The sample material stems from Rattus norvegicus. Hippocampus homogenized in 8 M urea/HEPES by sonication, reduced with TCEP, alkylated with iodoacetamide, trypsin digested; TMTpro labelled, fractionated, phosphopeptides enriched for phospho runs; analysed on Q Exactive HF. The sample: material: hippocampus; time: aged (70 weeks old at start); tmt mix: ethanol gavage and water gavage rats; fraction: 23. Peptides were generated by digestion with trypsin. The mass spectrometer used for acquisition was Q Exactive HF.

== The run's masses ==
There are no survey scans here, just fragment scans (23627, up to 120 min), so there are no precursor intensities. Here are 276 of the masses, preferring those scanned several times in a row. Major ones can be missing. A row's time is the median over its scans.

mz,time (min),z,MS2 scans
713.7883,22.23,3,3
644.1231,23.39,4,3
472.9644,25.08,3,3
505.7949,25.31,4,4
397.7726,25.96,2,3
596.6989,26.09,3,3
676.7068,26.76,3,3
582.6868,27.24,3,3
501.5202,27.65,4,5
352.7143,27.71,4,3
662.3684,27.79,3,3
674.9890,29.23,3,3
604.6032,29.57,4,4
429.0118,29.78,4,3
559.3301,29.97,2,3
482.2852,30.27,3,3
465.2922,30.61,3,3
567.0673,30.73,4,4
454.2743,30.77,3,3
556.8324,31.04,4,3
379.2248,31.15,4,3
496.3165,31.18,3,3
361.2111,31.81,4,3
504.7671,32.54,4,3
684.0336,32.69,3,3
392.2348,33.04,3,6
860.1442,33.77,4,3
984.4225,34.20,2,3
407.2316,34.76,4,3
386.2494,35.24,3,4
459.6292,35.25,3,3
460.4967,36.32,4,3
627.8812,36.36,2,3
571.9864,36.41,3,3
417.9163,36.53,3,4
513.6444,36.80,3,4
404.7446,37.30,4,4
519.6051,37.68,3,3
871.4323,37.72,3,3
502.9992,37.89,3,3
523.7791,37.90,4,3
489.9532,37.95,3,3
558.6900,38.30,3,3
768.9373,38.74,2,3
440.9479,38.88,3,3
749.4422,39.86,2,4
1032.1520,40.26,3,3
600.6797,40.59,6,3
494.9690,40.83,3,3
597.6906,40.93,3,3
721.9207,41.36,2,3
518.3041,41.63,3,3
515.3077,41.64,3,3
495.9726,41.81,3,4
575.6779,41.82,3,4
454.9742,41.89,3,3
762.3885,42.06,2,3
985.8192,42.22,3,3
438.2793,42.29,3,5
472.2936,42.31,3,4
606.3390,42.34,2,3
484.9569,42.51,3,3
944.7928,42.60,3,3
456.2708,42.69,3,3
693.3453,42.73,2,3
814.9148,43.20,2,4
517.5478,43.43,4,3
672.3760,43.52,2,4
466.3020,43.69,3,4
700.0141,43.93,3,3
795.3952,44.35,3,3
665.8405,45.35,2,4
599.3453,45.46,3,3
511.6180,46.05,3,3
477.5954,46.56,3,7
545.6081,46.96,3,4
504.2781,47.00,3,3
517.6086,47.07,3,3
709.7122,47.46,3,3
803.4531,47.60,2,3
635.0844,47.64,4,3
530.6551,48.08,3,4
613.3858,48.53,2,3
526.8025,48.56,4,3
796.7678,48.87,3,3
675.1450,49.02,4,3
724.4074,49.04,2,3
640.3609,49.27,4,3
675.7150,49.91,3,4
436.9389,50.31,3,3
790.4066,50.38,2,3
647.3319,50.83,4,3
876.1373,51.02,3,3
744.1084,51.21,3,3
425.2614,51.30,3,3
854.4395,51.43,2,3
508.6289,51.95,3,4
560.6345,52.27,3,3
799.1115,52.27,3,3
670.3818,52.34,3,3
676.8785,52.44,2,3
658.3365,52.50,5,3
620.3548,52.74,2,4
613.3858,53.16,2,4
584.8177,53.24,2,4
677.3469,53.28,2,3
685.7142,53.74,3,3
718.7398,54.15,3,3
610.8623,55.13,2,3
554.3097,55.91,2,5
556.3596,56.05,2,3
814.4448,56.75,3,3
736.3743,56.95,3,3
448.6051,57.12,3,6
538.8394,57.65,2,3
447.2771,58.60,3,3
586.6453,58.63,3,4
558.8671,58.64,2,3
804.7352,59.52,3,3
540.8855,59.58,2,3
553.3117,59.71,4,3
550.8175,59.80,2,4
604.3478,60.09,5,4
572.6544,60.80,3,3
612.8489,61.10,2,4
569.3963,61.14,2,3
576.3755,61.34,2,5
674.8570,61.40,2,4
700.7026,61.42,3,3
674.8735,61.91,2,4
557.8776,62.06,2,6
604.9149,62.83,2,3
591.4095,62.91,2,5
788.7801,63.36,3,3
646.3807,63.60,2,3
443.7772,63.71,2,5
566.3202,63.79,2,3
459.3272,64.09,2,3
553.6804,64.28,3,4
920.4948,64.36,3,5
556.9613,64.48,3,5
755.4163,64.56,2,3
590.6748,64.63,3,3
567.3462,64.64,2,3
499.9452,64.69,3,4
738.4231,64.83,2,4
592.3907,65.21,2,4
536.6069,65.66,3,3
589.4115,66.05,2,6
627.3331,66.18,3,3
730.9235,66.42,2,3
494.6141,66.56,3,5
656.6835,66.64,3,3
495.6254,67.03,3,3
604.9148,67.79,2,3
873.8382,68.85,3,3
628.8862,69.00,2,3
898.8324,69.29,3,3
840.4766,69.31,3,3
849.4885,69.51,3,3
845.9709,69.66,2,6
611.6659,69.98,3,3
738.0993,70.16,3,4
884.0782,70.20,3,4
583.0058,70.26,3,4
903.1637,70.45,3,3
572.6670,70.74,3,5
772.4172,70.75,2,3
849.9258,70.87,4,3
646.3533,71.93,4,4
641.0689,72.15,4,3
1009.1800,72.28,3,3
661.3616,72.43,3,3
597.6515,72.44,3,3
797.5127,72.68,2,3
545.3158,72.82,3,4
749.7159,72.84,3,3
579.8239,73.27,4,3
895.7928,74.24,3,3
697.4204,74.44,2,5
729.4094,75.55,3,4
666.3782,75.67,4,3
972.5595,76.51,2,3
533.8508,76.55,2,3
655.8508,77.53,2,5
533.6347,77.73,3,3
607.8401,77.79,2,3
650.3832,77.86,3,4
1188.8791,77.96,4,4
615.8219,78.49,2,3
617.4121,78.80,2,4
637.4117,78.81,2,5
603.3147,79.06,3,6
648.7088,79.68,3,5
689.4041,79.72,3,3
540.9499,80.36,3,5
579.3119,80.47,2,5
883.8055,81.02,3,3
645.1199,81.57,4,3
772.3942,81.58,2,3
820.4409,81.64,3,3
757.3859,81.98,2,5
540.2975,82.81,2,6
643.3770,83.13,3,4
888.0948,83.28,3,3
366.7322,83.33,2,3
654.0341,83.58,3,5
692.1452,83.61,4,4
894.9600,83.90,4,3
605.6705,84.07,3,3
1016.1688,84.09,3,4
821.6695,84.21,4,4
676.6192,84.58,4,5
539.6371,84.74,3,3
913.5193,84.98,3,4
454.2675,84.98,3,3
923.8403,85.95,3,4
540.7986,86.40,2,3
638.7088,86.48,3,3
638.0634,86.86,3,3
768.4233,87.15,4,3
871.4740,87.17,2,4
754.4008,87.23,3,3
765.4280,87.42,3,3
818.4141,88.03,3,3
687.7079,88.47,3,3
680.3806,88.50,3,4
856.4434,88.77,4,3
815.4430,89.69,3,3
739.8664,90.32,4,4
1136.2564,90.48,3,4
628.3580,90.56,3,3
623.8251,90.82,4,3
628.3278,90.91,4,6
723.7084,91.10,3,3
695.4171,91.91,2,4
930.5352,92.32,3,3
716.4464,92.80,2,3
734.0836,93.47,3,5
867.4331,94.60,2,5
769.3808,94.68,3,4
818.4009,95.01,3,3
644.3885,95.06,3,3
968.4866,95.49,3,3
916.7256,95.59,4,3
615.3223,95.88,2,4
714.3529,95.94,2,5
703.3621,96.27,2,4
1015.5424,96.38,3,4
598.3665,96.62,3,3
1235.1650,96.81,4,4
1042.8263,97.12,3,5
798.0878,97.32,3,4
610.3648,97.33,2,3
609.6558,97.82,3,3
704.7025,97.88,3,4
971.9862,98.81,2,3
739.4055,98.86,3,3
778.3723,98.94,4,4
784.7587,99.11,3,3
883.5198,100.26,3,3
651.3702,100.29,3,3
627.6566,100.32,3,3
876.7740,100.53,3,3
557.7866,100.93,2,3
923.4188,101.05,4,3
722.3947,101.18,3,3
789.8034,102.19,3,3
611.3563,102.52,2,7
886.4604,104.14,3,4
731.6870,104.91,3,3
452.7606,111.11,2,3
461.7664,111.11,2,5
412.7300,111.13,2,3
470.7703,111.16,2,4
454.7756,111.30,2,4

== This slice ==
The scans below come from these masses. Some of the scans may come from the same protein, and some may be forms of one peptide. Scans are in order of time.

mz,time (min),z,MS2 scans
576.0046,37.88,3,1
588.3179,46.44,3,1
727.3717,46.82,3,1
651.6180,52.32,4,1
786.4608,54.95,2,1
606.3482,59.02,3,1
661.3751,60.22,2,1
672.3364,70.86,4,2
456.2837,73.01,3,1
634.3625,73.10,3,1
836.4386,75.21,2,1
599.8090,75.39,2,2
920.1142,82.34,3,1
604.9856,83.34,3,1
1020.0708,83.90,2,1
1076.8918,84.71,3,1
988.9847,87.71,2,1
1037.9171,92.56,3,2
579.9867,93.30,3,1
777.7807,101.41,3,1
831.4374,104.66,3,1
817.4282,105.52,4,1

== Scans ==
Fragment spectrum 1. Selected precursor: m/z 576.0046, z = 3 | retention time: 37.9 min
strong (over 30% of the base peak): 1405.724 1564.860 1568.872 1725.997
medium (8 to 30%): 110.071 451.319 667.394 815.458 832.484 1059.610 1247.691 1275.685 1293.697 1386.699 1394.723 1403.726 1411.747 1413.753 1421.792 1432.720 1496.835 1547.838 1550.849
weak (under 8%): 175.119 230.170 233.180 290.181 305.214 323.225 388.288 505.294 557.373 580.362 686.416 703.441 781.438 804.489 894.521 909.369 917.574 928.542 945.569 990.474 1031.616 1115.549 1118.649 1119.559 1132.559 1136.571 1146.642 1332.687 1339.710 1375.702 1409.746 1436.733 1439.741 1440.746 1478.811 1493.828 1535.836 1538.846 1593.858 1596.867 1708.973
Possible peptides:
* (+304.21)-RLEELNSEK(+304.21) (confidence 0.99)
Interpreted peaks: 451.319 is y1 +K(+304.21) | 580.362 is y2 +E | 667.394 is y3 +S | 781.438 is y4 +N | 894.521 is y5 +L | 703.441 is b3 +(+304.21)-RLE | 832.484 is b4 +E | 945.569 is b5 +L | 1059.610 is b6 +N | 1146.642 is b7 +S | 1275.685 is b8 +E | 557.373 is b2-NH3 | 686.416 is b3-NH3 | 815.458 is b4-NH3 | 928.542 is b5-NH3 | 804.489 is a4 | 917.574 is a5 | 1031.616 is a6 | 1118.649 is a7 | 1247.691 is a8 | 1725.997 is parent | 305.214 is cleaved tag

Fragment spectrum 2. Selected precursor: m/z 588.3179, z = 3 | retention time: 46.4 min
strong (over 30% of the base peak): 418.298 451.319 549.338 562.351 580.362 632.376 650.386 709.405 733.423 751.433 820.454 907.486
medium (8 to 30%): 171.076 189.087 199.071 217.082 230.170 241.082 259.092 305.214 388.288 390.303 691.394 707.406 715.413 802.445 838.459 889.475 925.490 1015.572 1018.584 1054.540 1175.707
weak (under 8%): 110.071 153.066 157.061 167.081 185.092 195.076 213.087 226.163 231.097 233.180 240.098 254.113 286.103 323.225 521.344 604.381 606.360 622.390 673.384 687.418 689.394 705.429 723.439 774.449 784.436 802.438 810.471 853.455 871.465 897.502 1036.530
Possible peptides:
* (+304.21)-IMTTSSEEEK(+304.21) (confidence 0.99)
Interpreted peaks: 451.319 is y1 +K(+304.21) | 226.163 is y1²⁺ | 580.362 is y2 +E | 709.405 is y3 +E | 418.298 is b1 +(+304.21)-I | 549.338 is b2 +M | 650.386 is b3 +T | 751.433 is b4 +T | 838.459 is b5 +S | 925.490 is b6 +S | 1054.540 is b7 +E | 562.351 is y2-H2O | 691.394 is y3-H2O | 632.376 is b3-H2O | 733.423 is b4-H2O | 820.454 is b5-H2O | 907.486 is b6-H2O | 1036.530 is b7-H2O | 390.303 is a1 | 521.344 is a2 | 622.390 is a3 | 723.439 is a4 | 810.471 is a5 | 897.502 is a6 | 171.076 is int(TS-H2O) | 189.087 is int(TS) | 199.071 is int(SE-H2O) | 217.082 is int(SE) | 231.097 is int(EE-CO) | 241.082 is int(EE-H2O) | 259.092 is int(EE) | 305.214 is cleaved tag

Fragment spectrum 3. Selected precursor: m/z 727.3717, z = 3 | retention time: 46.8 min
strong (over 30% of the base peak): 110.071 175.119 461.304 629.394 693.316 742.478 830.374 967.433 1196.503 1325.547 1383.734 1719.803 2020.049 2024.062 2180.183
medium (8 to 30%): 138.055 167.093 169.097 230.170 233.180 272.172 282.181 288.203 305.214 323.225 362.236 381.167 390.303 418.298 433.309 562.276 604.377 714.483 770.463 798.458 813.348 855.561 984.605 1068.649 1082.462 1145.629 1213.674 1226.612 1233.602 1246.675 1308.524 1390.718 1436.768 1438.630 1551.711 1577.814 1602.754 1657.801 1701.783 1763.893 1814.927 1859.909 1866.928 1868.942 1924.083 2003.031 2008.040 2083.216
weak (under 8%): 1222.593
Possible peptides:
* (+304.21)-GVPALIENDHHMNC(+57.02)IR (confidence 0.99)
Interpreted peaks: 175.119 is y1 +R | 288.203 is y2 +I | 562.276 is y4 +NC(+57.02) | 693.316 is y5 +M | 830.374 is y6 +H | 967.433 is y7 +H | 1082.462 is y8 +D | 1196.503 is y9 +N | 1325.547 is y10 +E | 1438.630 is y11 +I | 1551.711 is y12 +L | 1719.803 is y14 +PA | 362.236 is b1 +(+304.21)-G | 461.304 is b2 +V | 629.394 is b4 +PA | 742.478 is b5 +L | 855.561 is b6 +I | 984.605 is b7 +E | 1213.674 is b9 +ND | 813.348 is y6-NH3 | 1308.524 is y10-NH3 | 1701.783 is y14-H2O | 433.309 is a2 | 714.483 is a5 | 169.097 is int(PA) | 282.181 is int(PAL) | 110.071 is imm H | 305.214 is cleaved tag

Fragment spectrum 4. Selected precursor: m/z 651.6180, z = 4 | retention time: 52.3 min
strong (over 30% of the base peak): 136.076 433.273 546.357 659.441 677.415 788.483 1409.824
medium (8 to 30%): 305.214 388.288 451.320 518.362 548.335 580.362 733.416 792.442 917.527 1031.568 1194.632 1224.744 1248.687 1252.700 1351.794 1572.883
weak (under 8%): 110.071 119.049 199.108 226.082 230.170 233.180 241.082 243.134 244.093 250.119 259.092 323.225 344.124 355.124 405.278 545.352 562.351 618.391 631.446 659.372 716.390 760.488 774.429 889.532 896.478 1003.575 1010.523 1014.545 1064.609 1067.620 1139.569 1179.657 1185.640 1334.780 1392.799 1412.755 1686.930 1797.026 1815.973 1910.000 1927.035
Possible peptides:
* (+304.21)-QILEENYGQK(+304.21)DPEK(+304.21) (confidence 0.99)
Interpreted peaks: 451.320 is y1 +K(+304.21) | 580.362 is y2 +E | 677.415 is y3 +P | 792.442 is y4 +D | 1224.744 is y5 +K(+304.21) | 1409.824 is y7 +GQ | 1572.883 is y8 +Y | 1686.930 is y9 +N | 1815.973 is y10 +E | 433.273 is b1 +(+304.21)-Q | 546.357 is b2 +I | 659.441 is b3 +L | 788.483 is b4 +E | 917.527 is b5 +E | 1031.568 is b6 +N | 1194.632 is b7 +Y | 1927.035 is b11 | 562.351 is y2-H2O | 774.429 is y4-H2O | 1334.780 is y6-H2O | 1392.799 is y7-NH3 | 1014.545 is b6-NH3 | 1910.000 is b11-NH3 | 405.278 is a1 | 518.362 is a2 | 631.446 is a3 | 760.488 is a4 | 889.532 is a5 | 1003.575 is a6 | 226.082 is int(EN-H2O) | 241.082 is int(EE-H2O) | 243.134 is int(LE) | 244.093 is int(EN) | 259.092 is int(EE) | 548.335 is int(K(+304.21)D) | 618.391 is int(GQK(+304.21)) | 733.416 is int(GQK(+304.21)D) | 136.076 is imm Y | 305.214 is cleaved tag

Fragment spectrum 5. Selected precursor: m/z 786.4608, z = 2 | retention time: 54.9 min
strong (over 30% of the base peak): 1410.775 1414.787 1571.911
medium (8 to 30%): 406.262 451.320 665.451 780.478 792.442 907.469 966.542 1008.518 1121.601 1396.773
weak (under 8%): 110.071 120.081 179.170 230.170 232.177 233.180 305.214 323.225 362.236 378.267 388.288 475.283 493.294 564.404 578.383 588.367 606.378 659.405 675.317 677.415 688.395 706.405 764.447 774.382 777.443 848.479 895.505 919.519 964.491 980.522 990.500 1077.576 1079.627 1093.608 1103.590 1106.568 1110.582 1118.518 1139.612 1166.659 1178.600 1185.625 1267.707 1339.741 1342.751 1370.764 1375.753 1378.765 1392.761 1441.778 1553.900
Possible peptides:
* (+304.21)-TSLADDTLK(+304.21) (confidence 0.99)
Interpreted peaks: 451.320 is y1 +K(+304.21) | 564.404 is y2 +L | 665.451 is y3 +T | 780.478 is y4 +D | 895.505 is y5 +D | 966.542 is y6 +A | 1079.627 is y7 +L | 1166.659 is y8 +S | 406.262 is b1 +(+304.21)-T | 493.294 is b2 +S | 606.378 is b3 +L | 677.415 is b4 +A | 792.442 is b5 +D | 907.469 is b6 +D | 1008.518 is b7 +T | 1121.601 is b8 +L | 475.283 is b2-H2O | 588.367 is b3-H2O | 659.405 is b4-H2O | 990.500 is b7-H2O | 1103.590 is b8-H2O | 378.267 is a1 | 578.383 is a3 | 764.447 is a5 | 980.522 is a7 | 1093.608 is a8 | 1571.911 is parent | 305.214 is cleaved tag

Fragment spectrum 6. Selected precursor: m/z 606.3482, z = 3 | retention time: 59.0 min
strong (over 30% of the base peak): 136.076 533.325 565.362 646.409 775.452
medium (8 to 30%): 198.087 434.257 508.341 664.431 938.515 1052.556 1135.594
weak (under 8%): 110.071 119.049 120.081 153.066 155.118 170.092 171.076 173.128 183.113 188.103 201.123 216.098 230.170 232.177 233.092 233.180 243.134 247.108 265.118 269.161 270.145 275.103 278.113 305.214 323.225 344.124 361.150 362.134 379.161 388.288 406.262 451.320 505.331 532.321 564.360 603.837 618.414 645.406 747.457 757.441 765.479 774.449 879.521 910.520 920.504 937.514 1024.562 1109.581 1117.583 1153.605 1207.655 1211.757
Possible peptides:
* (+304.21)-EVLEYNTVGGK(+304.21) (confidence 0.99)
Interpreted peaks: 451.320 is y1 +K(+304.21) | 508.341 is y2 +G | 565.362 is y3 +G | 664.431 is y4 +V | 765.479 is y5 +T | 879.521 is y6 +N | 434.257 is b1 +(+304.21)-E | 533.325 is b2 +V | 646.409 is b3 +L | 775.452 is b4 +E | 938.515 is b5 +Y | 1052.556 is b6 +N | 1153.605 is b7 +T | 757.441 is b4-H2O | 920.504 is b5-H2O | 1135.594 is b7-H2O | 406.262 is a1 | 505.331 is a2 | 618.414 is a3 | 747.457 is a4 | 910.520 is a5 | 1024.562 is a6 | 173.128 is int(TV-CO) | 183.113 is int(TV-H2O) | 188.103 is int(NT-CO) | 198.087 is int(NT-H2O) | 201.123 is int(TV) | 216.098 is int(NT) | 243.134 is int(LE) | 278.113 is int(YN) | 361.150 is int(YNT-H2O) | 379.161 is int(YNT) | 136.076 is imm Y | 305.214 is cleaved tag

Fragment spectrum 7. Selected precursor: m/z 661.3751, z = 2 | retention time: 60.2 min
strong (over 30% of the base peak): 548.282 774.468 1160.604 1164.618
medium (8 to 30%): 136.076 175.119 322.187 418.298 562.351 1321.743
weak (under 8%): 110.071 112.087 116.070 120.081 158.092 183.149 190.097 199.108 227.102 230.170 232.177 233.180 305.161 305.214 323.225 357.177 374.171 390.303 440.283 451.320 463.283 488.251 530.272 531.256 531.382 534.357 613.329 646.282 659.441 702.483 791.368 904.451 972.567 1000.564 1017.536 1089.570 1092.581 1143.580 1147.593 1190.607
Possible peptides:
* (+304.21)-IIQDPEFR (confidence 0.99)
Interpreted peaks: 175.119 is y1 +R | 322.187 is y2 +F | 548.282 is y4 +PE | 791.368 is y6 +QD | 904.451 is y7 +I | 418.298 is b1 +(+304.21)-I | 531.382 is b2 +I | 659.441 is b3 +Q | 774.468 is b4 +D | 1000.564 is b6 +PE | 158.092 is y1-NH3 | 305.161 is y2-NH3 | 530.272 is y4-H2O | 531.256 is y4-NH3 | 646.282 is y5-NH3 | 390.303 is a1 | 972.567 is a6 | 1321.743 is parent | 199.108 is int(PE-CO) | 227.102 is int(PE) | 357.177 is int(IQD) | 374.171 is int(PEF) | 112.087 is imm R-NH3 | 120.081 is imm F | 305.214 is cleaved tag

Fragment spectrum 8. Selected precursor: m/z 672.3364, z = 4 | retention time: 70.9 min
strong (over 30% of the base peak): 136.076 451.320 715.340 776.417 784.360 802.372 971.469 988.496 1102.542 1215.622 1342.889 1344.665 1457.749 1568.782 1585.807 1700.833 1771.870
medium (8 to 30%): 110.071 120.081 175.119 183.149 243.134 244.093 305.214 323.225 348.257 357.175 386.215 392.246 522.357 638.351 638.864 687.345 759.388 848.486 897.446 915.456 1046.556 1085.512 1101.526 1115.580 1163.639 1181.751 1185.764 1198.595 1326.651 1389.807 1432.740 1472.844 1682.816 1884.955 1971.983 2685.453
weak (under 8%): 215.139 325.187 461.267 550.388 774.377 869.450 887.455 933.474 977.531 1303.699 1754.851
Possible peptides:
* (+304.21)-SC(+57.02)YSLADQLELNPDFSRPNR (confidence 0.99)
Interpreted peaks: 175.119 is y1 +R | 386.215 is y3 +PN | 776.417 is y6 +FSR | 988.496 is y8 +PD | 1102.542 is y9 +N | 1215.622 is y10 +L | 1344.665 is y11 +E | 1457.749 is y12 +L | 1585.807 is y13 +Q | 1700.833 is y14 +D | 1771.870 is y15 +A | 1884.955 is y16 +L | 1971.983 is y17 +S | 392.246 is b1 +(+304.21)-S | 715.340 is b3 +C(+57.02)Y | 802.372 is b4 +S | 915.456 is b5 +L | 1101.526 is b7 +AD | 759.388 is y6-NH3 | 971.469 is y8-NH3 | 1085.512 is y9-NH3 | 1198.595 is y10-NH3 | 1326.651 is y11-H2O | 1568.782 is y13-NH3 | 1682.816 is y14-H2O | 1754.851 is y15-NH3 | 784.360 is b4-H2O | 897.446 is b5-H2O | 687.345 is a3 | 774.377 is a4 | 887.455 is a5 | 215.139 is int(LE-CO) | 243.134 is int(LE) | 244.093 is int(DQ) | 325.187 is int(LNP) | 357.175 is int(DQL) | 120.081 is imm F | 136.076 is imm Y | 305.214 is cleaved tag

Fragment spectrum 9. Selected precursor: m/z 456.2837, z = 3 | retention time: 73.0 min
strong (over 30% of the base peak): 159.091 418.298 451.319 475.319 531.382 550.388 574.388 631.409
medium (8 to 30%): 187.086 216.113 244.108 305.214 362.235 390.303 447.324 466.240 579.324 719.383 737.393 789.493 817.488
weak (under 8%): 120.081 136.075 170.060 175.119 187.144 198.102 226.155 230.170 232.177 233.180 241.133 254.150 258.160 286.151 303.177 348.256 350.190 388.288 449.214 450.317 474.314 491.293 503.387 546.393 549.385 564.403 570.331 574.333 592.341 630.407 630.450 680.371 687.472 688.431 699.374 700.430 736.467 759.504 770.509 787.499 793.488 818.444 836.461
Possible peptides:
* (+304.21)-LLVGTLYQR (confidence 0.99)
Interpreted peaks: 175.119 is y1 +R | 303.177 is y2 +Q | 466.240 is y3 +Y | 579.324 is y4 +L | 680.371 is y5 +T | 737.393 is y6 +G | 836.461 is y7 +V | 418.298 is b1 +(+304.21)-L | 531.382 is b2 +L | 630.450 is b3 +V | 687.472 is b4 +G | 286.151 is y2-NH3 | 449.214 is y3-NH3 | 719.383 is y6-H2O | 818.444 is y7-H2O | 770.509 is b5-H2O | 390.303 is a1 | 503.387 is a2 | 136.075 is imm Y | 305.214 is cleaved tag

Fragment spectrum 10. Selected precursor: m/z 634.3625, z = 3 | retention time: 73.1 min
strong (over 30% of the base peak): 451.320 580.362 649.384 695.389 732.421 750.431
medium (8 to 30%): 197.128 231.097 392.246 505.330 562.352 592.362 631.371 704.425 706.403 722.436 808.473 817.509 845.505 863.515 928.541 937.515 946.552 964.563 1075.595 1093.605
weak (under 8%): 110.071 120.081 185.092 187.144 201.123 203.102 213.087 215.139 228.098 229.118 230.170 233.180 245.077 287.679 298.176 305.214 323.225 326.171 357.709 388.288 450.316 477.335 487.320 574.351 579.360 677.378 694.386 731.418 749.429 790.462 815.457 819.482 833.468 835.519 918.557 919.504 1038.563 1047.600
Possible peptides:
* (+304.21)-SLSGTLTELDEK(+304.21) (confidence 0.99)
Interpreted peaks: 451.320 is y1 +K(+304.21) | 580.362 is y2 +E | 695.389 is y3 +D | 808.473 is y4 +L | 937.515 is y5 +E | 1038.563 is y6 +T | 392.246 is b1 +(+304.21)-S | 505.330 is b2 +L | 592.362 is b3 +S | 649.384 is b4 +G | 750.431 is b5 +T | 863.515 is b6 +L | 964.563 is b7 +T | 1093.605 is b8 +E | 562.352 is y2-H2O | 677.378 is y3-H2O | 790.462 is y4-H2O | 919.504 is y5-H2O | 487.320 is b2-H2O | 574.351 is b3-H2O | 631.371 is b4-H2O | 732.421 is b5-H2O | 845.505 is b6-H2O | 946.552 is b7-H2O | 1075.595 is b8-H2O | 477.335 is a2 | 722.436 is a5 | 835.519 is a6 | 187.144 is int(TL-CO) | 197.128 is int(TL-H2O) | 201.123 is int(LS) | 203.102 is int(TE-CO) | 213.087 is int(TE-H2O) | 215.139 is int(TL) | 229.118 is int(LD) | 231.097 is int(TE) | 245.077 is int(DE) | 305.214 is cleaved tag

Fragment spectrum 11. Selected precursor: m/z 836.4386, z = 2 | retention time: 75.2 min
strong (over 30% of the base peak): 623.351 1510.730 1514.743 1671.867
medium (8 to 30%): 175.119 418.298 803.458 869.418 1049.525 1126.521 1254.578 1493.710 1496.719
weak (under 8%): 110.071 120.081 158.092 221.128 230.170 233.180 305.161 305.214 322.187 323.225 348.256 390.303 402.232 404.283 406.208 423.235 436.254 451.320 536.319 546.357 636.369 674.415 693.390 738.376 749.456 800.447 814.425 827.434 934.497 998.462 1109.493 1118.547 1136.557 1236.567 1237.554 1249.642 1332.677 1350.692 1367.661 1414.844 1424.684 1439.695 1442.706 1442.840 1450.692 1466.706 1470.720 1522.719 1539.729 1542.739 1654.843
Possible peptides:
* (+304.21)-LQQEMDSLTFR (confidence 0.99)
Interpreted peaks: 175.119 is y1 +R | 322.187 is y2 +F | 423.235 is y3 +T | 536.319 is y4 +L | 623.351 is y5 +S | 738.376 is y6 +D | 869.418 is y7 +M | 998.462 is y8 +E | 1126.521 is y9 +Q | 1254.578 is y10 +Q | 418.298 is b1 +(+304.21)-L | 546.357 is b2 +Q | 674.415 is b3 +Q | 803.458 is b4 +E | 934.497 is b5 +M | 1049.525 is b6 +D | 1136.557 is b7 +S | 1249.642 is b8 +L | 1350.692 is b9 +T | 158.092 is y1-NH3 | 305.161 is y2-NH3 | 406.208 is y3-NH3 | 1109.493 is y9-NH3 | 1236.567 is y10-H2O | 1237.554 is y10-NH3 | 1118.547 is b7-H2O | 1332.677 is b9-H2O | 390.303 is a1 | 827.434 is parent-H2O²⁺ | 1671.867 is parent | 120.081 is imm F | 305.214 is cleaved tag

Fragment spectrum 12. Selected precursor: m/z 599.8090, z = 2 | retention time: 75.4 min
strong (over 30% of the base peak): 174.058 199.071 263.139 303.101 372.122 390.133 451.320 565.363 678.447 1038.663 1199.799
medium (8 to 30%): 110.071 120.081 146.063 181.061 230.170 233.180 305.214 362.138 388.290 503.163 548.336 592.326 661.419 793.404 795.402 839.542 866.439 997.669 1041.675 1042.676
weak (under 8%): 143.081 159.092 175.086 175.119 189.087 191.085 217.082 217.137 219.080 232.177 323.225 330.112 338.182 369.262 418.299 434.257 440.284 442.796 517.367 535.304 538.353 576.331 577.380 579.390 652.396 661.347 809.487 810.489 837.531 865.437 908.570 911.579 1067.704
Possible peptides:
* (+42.01)-MESMLNK(+304.21) (confidence 0.99)
Interpreted peaks: 451.320 is y1 +K(+304.21) | 565.363 is y2 +N | 678.447 is y3 +L | 809.487 is y4 +M | 174.058 is b1 +(+42.01)-M | 303.101 is b2 +E | 390.133 is b3 +S | 548.336 is y2-NH3 | 661.419 is y3-NH3 | 372.122 is b3-H2O | 503.163 is b4-H2O | 146.063 is a1 | 362.138 is a3 | 189.087 is int(ES-CO) | 191.085 is int(SM-CO) | 199.071 is int(ES-H2O) | 217.082 is int(ES) | 219.080 is int(SM) | 305.214 is cleaved tag

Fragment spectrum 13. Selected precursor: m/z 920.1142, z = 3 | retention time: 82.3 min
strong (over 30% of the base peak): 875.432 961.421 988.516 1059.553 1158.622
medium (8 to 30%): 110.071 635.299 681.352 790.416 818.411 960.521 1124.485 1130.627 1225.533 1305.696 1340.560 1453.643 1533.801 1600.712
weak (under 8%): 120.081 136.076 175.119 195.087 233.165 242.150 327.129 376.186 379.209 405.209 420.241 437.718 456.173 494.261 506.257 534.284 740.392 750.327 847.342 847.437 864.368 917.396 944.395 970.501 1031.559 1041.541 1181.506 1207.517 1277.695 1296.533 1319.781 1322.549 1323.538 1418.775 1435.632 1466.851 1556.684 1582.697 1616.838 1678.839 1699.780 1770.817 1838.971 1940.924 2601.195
Possible peptides:
* (+304.21)-DNFHGLAVFLDTYPNDETTER (confidence 0.99)
Interpreted peaks: 175.119 is y1 +R | 405.209 is y3 +TE | 506.257 is y4 +T | 635.299 is y5 +E | 750.327 is y6 +D | 864.368 is y7 +N | 961.421 is y8 +P | 1124.485 is y9 +Y | 1225.533 is y10 +T | 1340.560 is y11 +D | 1453.643 is y12 +L | 1600.712 is y13 +F | 1699.780 is y14 +V | 1770.817 is y15 +A | 1940.924 is y17 +GL | 420.241 is b1 +(+304.21)-D | 534.284 is b2 +N | 681.352 is b3 +F | 818.411 is b4 +H | 875.432 is b5 +G | 988.516 is b6 +L | 1059.553 is b7 +A | 1158.622 is b8 +V | 1305.696 is b9 +F | 1418.775 is b10 +L | 1533.801 is b11 +D | 847.342 is y7-NH3 | 944.395 is y8-NH3 | 1207.517 is y10-H2O | 1322.549 is y11-H2O | 1323.538 is y11-NH3 | 1435.632 is y12-H2O | 1582.697 is y13-H2O | 970.501 is b6-H2O | 1041.541 is b7-H2O | 1616.838 is b12-H2O | 790.416 is a4 | 847.437 is a5 | 960.521 is a6 | 1031.559 is a7 | 1130.627 is a8 | 1277.695 is a9 | 195.087 is int(HG) | 242.150 is int(GLA) | 327.129 is int(PND) | 376.186 is int(FLD) | 379.209 is int(HGLA) | 456.173 is int(PNDE) | 110.071 is imm H | 120.081 is imm F | 136.076 is imm Y

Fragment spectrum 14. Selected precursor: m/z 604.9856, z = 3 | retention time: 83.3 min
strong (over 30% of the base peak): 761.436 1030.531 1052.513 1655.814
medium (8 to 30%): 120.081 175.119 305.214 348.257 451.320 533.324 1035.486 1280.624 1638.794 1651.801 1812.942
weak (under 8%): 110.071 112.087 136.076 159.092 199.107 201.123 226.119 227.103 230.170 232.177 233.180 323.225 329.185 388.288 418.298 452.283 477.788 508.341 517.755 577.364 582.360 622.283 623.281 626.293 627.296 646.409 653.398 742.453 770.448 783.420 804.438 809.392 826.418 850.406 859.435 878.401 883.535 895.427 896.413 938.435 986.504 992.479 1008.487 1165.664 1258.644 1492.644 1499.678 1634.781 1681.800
Possible peptides:
* (+304.21)-LDIDPETITWQR plus a sodium ion in place of a proton (+21.982 Da), site not determined (confidence 0.90)
Interpreted peaks: 175.119 is y1 +R | 804.438 is y6 | 1052.513 is y8 +PE(+21.98) | 1280.624 is y10 +ID | 418.298 is b1 +(+304.21)-L | 533.324 is b2 +D | 646.409 is b3 +I | 761.436 is b4 +D | 938.435 is y7-NH3 | 1035.486 is y8-NH3 | 517.755 is y8-H2O²⁺ | 1812.942 is parent | 112.087 is imm R-NH3 | 159.092 is imm W | 305.214 is cleaved tag

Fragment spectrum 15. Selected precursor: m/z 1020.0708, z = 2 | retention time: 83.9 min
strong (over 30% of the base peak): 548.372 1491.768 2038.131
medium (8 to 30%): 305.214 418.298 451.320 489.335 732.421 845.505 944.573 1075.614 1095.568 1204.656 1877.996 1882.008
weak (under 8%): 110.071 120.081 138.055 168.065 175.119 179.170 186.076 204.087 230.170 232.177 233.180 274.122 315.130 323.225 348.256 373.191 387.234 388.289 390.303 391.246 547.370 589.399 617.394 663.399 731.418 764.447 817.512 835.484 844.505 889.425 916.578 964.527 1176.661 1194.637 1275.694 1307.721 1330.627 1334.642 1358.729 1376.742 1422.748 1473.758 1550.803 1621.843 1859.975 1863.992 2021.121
Possible peptides:
* (+304.21)-LAQDLVMEATDPK(+304.21) (confidence 0.99)
Interpreted peaks: 451.320 is y1 +K(+304.21) | 548.372 is y2 +P | 663.399 is y3 +D | 764.447 is y4 +T | 835.484 is y5 +A | 964.527 is y6 +E | 1095.568 is y7 +M | 1194.637 is y8 +V | 1307.721 is y9 +L | 1422.748 is y10 +D | 1550.803 is y11 +Q | 1621.843 is y12 +A | 418.298 is b1 +(+304.21)-L | 489.335 is b2 +A | 617.394 is b3 +Q | 732.421 is b4 +D | 845.505 is b5 +L | 944.573 is b6 +V | 1075.614 is b7 +M | 1204.656 is b8 +E | 1275.694 is b9 +A | 1376.742 is b10 +T | 1491.768 is b11 +D | 1358.729 is b10-H2O | 1473.758 is b11-H2O | 390.303 is a1 | 589.399 is a3 | 817.512 is a5 | 916.578 is a6 | 1176.661 is a8 | 315.130 is int(AQD) | 305.214 is cleaved tag

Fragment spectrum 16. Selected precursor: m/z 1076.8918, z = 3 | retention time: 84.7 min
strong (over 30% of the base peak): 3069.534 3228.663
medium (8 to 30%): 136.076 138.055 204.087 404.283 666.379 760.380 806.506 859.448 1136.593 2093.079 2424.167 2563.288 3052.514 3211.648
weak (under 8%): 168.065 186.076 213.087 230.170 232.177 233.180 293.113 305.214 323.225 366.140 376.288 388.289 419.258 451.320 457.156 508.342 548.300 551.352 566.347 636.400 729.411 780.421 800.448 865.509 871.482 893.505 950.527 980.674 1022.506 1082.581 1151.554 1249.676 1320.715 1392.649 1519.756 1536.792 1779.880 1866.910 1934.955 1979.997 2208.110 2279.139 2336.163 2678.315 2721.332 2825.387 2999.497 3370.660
Possible peptides:
* (+304.21)-VFN(+0.98)NIGADLLSGGESENREDGLQGK(+304.21) (confidence 0.98)
Interpreted peaks: 451.320 is y1 +K(+304.21) | 508.342 is y2 +G | 636.400 is y3 +Q | 806.506 is y5 +GL | 1320.715 is y9 | 1536.792 is y11 +SE | 1866.910 is y15 | 1979.997 is y16 +L | 2093.079 is y17 +L | 2208.110 is y18 +D | 2279.139 is y19 +A | 2336.163 is y20 +G | 2563.288 is y22 +NI | 2678.315 is y23 +N(+0.98) | 2825.387 is y24 +F | 404.283 is b1 +(+304.21)-V | 551.352 is b2 +F | 666.379 is b3 +N(+0.98) | 780.421 is b4 +N | 893.505 is b5 +I | 950.527 is b6 +G | 1136.593 is b8 +AD | 1249.676 is b9 +L | 2721.332 is b23 | 1519.756 is y11-NH3 | 760.380 is y11-NH3²⁺ | 376.288 is a1 | 865.509 is a5 | 3228.663 is parent | 305.214 is cleaved tag

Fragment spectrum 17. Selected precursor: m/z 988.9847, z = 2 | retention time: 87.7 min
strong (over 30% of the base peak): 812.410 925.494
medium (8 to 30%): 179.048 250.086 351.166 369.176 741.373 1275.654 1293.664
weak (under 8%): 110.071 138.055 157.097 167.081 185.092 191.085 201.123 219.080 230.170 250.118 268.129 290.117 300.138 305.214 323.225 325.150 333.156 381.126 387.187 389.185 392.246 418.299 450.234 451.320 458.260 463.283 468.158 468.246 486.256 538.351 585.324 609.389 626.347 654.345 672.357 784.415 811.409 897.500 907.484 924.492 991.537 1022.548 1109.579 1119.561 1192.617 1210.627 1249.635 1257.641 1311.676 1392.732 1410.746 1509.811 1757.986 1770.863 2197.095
Possible peptides:
* (+304.21)-SAYDALPSTTVVSMAC(+57.02) (confidence 0.99)
Interpreted peaks: 179.048 is y1 +C(+57.02) | 250.086 is y2 +A | 381.126 is y3 +M | 468.158 is y4 +S | 392.246 is b1 +(+304.21)-S | 463.283 is b2 +A | 626.347 is b3 +Y | 741.373 is b4 +D | 812.410 is b5 +A | 925.494 is b6 +L | 1022.548 is b7 +P | 1109.579 is b8 +S | 1210.627 is b9 +T | 1311.676 is b10 +T | 1410.746 is b11 +V | 1509.811 is b12 +V | 907.484 is b6-H2O | 1192.617 is b9-H2O | 1293.664 is b10-H2O | 1392.732 is b11-H2O | 784.415 is a5 | 897.500 is a6 | 157.097 is int(PS-CO) | 167.081 is int(PS-H2O) | 185.092 is int(PS) | 191.085 is int(SM-CO) | 201.123 is int(TV) | 219.080 is int(SM) | 290.117 is int(SMA) | 387.187 is int(PSTT) | 389.185 is int(VSMA) | 486.256 is int(PSTTV) | 585.324 is int(PSTTVV) | 305.214 is cleaved tag

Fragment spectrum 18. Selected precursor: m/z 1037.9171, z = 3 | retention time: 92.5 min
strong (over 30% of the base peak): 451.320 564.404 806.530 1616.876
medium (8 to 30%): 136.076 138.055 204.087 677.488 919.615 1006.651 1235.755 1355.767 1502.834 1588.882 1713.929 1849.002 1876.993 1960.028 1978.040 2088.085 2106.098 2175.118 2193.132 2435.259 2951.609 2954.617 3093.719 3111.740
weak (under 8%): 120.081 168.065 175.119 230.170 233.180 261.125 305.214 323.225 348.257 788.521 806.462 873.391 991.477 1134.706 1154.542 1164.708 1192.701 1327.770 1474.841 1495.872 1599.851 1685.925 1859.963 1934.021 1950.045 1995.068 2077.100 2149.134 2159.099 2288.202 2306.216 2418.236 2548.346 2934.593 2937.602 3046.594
Possible peptides:
* (+304.21)-SITRPFSVYFNPYTQSIEILK(+304.21) (confidence 0.99)
Interpreted peaks: 451.320 is y1 +K(+304.21) | 564.404 is y2 +L | 677.488 is y3 +I | 806.530 is y4 +E | 919.615 is y5 +I | 1006.651 is y6 +S | 1134.706 is y7 +Q | 1235.755 is y8 +T | 1495.872 is y10 +PY | 1192.701 is b8 | 1355.767 is b9 +Y | 1502.834 is b10 +F | 1616.876 is b11 +N | 1713.929 is b12 +P | 1876.993 is b13 +Y | 1978.040 is b14 +T | 2106.098 is b15 +Q | 2193.132 is b16 +S | 2306.216 is b17 +I | 2435.259 is b18 +E | 2548.346 is b19 +I | 788.521 is y4-H2O | 1599.851 is b11-NH3 | 1859.963 is b13-NH3 | 1960.028 is b14-H2O | 2088.085 is b15-H2O | 2175.118 is b16-H2O | 2288.202 is b17-H2O | 2418.236 is b18-NH3 | 1164.708 is a8 | 1327.770 is a9 | 1474.841 is a10 | 1588.882 is a11 | 1685.925 is a12 | 1849.002 is a13 | 1950.045 is a14 | 3111.740 is parent | 261.125 is int(PY) | 120.081 is imm F | 136.076 is imm Y | 305.214 is cleaved tag

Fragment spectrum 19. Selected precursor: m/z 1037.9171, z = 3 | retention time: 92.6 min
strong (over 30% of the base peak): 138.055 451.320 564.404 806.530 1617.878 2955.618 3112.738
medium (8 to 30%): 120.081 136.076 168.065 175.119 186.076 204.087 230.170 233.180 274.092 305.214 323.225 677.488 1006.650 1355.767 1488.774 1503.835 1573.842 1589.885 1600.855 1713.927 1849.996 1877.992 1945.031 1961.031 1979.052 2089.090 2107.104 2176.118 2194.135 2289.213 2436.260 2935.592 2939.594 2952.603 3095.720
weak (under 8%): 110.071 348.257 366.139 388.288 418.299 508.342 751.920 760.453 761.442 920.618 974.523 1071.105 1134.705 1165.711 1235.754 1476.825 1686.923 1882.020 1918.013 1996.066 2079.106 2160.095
The same precursor as scan 18 and at about the same time. The peaks in common include that scan's b12, y1, y2, y3, y4, y6, y7 and y8.
Possible peptides:
* (+304.21)-SITRPFSVYFNPYTQSIEILK(+304.21) (confidence 0.98)
Interpreted peaks: 451.320 is y1 +K(+304.21) | 564.404 is y2 +L | 677.488 is y3 +I | 806.530 is y4 +E | 1006.650 is y6 +SI | 1134.705 is y7 +Q | 1235.754 is y8 +T | 1355.767 is b9 | 751.920 is b10²⁺ +F | 1713.927 is b12 +NP | 2176.118 is b16-NH3 | 120.081 is imm F | 136.076 is imm Y | 305.214 is cleaved tag

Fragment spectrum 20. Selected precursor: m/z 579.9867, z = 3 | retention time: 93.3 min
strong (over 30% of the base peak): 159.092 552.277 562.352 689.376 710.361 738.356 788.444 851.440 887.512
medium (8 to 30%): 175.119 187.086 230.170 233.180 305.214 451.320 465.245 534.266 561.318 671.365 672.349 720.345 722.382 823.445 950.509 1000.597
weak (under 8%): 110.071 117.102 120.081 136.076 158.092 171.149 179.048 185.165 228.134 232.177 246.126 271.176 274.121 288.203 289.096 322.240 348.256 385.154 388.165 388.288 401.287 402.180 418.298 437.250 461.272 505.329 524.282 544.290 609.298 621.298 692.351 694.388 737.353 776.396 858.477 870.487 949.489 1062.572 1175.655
Possible peptides:
* (+304.21)-C(+57.02)SWLVVQC(+57.02)LLR (confidence 0.99)
Interpreted peaks: 175.119 is y1 +R | 288.203 is y2 +L | 401.287 is y3 +L | 561.318 is y4 +C(+57.02) | 689.376 is y5 +Q | 788.444 is y6 +V | 887.512 is y7 +V | 1000.597 is y8 +L | 465.245 is b1 +(+304.21)-C(+57.02) | 552.277 is b2 +S | 738.356 is b3 +W | 851.440 is b4 +L | 950.509 is b5 +V | 158.092 is y1-NH3 | 271.176 is y2-NH3 | 544.290 is y4-NH3 | 672.349 is y5-NH3 | 870.487 is y7-NH3 | 534.266 is b2-H2O | 720.345 is b3-H2O | 437.250 is a1 | 524.282 is a2 | 710.361 is a3 | 823.445 is a4 | 228.134 is int(VQ) | 274.121 is int(SW) | 289.096 is int(QC(+57.02)) | 388.165 is int(VQC(+57.02)) | 402.180 is int(QC(+57.02)L) | 159.092 is imm W | 305.214 is cleaved tag

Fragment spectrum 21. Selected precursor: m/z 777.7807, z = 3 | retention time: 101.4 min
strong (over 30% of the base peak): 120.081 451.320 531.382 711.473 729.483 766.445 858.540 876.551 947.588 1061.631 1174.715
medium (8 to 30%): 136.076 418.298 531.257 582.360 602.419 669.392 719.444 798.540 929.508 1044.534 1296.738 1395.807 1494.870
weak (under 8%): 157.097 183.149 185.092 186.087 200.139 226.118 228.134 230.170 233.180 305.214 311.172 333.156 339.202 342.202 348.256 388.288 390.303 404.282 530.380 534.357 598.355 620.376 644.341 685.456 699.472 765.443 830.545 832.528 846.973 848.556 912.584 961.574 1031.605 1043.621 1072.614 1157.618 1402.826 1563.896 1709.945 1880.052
Possible peptides:
* (+304.21)-IIPTFANLIDYPSMK(+304.21) (confidence 0.99)
Interpreted peaks: 451.320 is y1 +K(+304.21) | 582.360 is y2 +M | 669.392 is y3 +S | 766.445 is y4 +P | 929.508 is y5 +Y | 1044.534 is y6 +D | 1157.618 is y7 +I | 418.298 is b1 +(+304.21)-I | 531.382 is b2 +I | 729.483 is b4 +PT | 876.551 is b5 +F | 947.588 is b6 +A | 1061.631 is b7 +N | 1174.715 is b8 +L | 1402.826 is b10 +ID | 711.473 is b4-H2O | 858.540 is b5-H2O | 1043.621 is b7-H2O | 390.303 is a1 | 848.556 is a5 | 157.097 is int(PS-CO) | 185.092 is int(PS) | 186.087 is int(AN) | 200.139 is int(NL-CO) | 228.134 is int(NL) | 333.156 is int(FAN) | 342.202 is int(LID) | 531.257 is int(PTFAN) | 644.341 is int(PTFANL) | 120.081 is imm F | 136.076 is imm Y | 305.214 is cleaved tag

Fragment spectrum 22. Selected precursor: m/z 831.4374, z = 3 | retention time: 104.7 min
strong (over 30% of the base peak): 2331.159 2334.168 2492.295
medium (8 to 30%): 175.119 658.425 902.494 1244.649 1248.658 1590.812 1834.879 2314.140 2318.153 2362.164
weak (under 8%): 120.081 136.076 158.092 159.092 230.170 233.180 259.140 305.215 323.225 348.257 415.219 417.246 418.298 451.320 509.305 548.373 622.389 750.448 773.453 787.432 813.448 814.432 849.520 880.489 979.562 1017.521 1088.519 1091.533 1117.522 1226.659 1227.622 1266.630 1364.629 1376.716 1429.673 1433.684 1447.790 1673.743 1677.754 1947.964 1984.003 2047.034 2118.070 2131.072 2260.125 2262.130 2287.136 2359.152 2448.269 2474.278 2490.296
Possible peptides:
* (+304.21)-GFIQVYVDQVDEDIVAVTR with a sodium ion in place of a proton (+21.982 Da) (unlocalised) (confidence 0.90)
Interpreted peaks: 175.119 is y1 +R | 658.425 is y6 | 773.453 is y7 +D | 902.494 is y8 +E | 1017.521 is y9 +D | 1244.649 is y11 +QV | 1984.003 is y17 | 2131.072 is y18 +F | 509.305 is b2 +(+304.21)-GF | 622.389 is b3 +I | 750.448 is b4 +Q | 849.520 is b5 +V | 1248.658 is b8 +YVD(+21.98) | 1376.716 is b9 +Q | 1590.812 is b11 +VD | 1834.879 is b13 +ED | 1947.964 is b14 +I | 2047.034 is b15 +V | 2118.070 is b16 +A | 158.092 is y1-NH3 | 259.140 is y2-NH3 | 1227.622 is y11-NH3 | 1364.629 is y12-NH3 | 2492.295 is parent | 120.081 is imm F | 136.076 is imm Y | 305.215 is cleaved tag

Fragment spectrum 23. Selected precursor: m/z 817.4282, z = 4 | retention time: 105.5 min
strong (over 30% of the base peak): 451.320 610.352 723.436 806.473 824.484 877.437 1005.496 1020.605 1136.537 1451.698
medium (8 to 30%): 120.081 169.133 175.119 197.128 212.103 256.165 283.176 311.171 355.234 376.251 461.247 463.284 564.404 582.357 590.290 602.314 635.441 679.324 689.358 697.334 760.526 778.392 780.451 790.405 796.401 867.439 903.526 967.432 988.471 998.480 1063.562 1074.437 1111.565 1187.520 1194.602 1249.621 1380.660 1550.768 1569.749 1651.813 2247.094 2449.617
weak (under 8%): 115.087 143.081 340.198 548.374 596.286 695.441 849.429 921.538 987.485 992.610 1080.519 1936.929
Possible peptides:
* (+304.21)-ASFITPVPGGVGPMTVAMLMQSTVESAQR (confidence 0.99)
Interpreted peaks: 175.119 is y1 +R | 461.247 is y4 +SAQ | 590.290 is y5 +E | 689.358 is y6 +V | 790.405 is y7 +T | 877.437 is y8 +S | 1005.496 is y9 +Q | 1136.537 is y10 +M | 1249.621 is y11 +L | 1380.660 is y12 +M | 1451.698 is y13 +A | 1550.768 is y14 +V | 1651.813 is y15 +T | 1936.929 is y18 +GPM | 2247.094 is y22 | 376.251 is b1 +(+304.21)-A | 463.284 is b2 +S | 610.352 is b3 +F | 723.436 is b4 +I | 824.484 is b5 +T | 921.538 is b6 +P | 1020.605 is b7 +V | 987.485 is y9-H2O | 988.471 is y9-NH3 | 806.473 is b5-H2O | 903.526 is b6-H2O | 582.357 is a3 | 695.441 is a4 | 992.610 is a7 | 169.133 is int(PV-CO) | 197.128 is int(PV) | 212.103 is int(PGG) | 311.171 is int(VPGG) | 120.081 is imm F

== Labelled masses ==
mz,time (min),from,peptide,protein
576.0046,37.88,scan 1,(+304.21)-RLEELNSEK(+304.21),Agl
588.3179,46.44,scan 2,(+304.21)-IMTTSSEEEK(+304.21),Dst
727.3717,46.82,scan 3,(+304.21)-GVPALIENDHHMNC(+57.02)IR,Agl
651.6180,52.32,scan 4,(+304.21)-QILEENYGQK(+304.21)DPEK(+304.21),Fdps
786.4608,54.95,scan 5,(+304.21)-TSLADDTLK(+304.21),Dst
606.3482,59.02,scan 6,(+304.21)-EVLEYNTVGGK(+304.21),Fdps
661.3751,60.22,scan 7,(+304.21)-IIQDPEFR,Agl
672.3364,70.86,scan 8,(+304.21)-SC(+57.02)YSLADQLELNPDFSRPNR,Agl
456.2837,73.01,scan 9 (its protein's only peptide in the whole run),(+304.21)-LLVGTLYQR,Pon2 (rests on one peptide)
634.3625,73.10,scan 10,(+304.21)-SLSGTLTELDEK(+304.21),Dst
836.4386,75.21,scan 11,(+304.21)-LQQEMDSLTFR,Ppp1r21
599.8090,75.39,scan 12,(+42.01)-MESMLNK(+304.21),Scyl2
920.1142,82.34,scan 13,(+304.21)-DNFHGLAVFLDTYPNDETTER,Lman2
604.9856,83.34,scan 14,(+304.21)-LDIDPETITWQR with a sodium ion in place of a proton (+21.982 Da); the site is not settled,Mthfd1
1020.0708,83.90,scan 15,(+304.21)-LAQDLVMEATDPK(+304.21),Dst
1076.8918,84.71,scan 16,(+304.21)-VFN(+0.98)NIGADLLSGGESENREDGLQGK(+304.21),Scyl2
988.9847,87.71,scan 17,(+304.21)-SAYDALPSTTVVSMAC(+57.02),Agl
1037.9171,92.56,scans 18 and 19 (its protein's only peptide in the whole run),(+304.21)-SITRPFSVYFNPYTQSIEILK(+304.21),Tph2 (rests on one peptide)
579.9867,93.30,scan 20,(+304.21)-C(+57.02)SWLVVQC(+57.02)LLR,Fdps
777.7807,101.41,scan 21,(+304.21)-IIPTFANLIDYPSMK(+304.21),Scyl2
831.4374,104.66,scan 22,(+304.21)-GFIQVYVDQVDEDIVAVTR + a sodium ion in place of a proton (+21.982 Da) (site open),Agl
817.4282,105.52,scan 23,(+304.21)-ASFITPVPGGVGPMTVAMLMQSTVESAQR,Mthfd1

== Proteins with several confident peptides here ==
- Scans 1, 3, 7, 8, 17 and 22: 6 peptides of Glycogen debranching enzyme (Agl, A6HVA9). These scans cover residues 171-190, 270-285, 335-342, 377-385, 636-651 and 716-734 of its 1532 residues.
- Scans 2, 5, 10 and 15: 4 peptides of Dystonin (Dst, A0A8I5ZQD4). These scans cover residues 4840-4851, 5217-5229, 5988-5997 and 6868-6876 of its 7701 residues.
- Scans 4, 6 and 20: 3 peptides of Farnesyl pyrophosphate synthase (Fdps, P05369). These scans cover residues 47-57, 267-277 and 284-297 of its 353 residues.
- Scans 12, 16 and 21: 3 peptides of SCY1-like protein 2 (Scyl2, A0A0G2JVC2). These scans cover residues 1-7, 475-489 and 652-676 of its 934 residues.
- Scans 14 and 23: 2 peptides of C-1-tetrahydrofolate synthase, cytoplasmic (Mthfd1, P27653). These scans cover residues 265-293 and 521-532 of its 935 residues.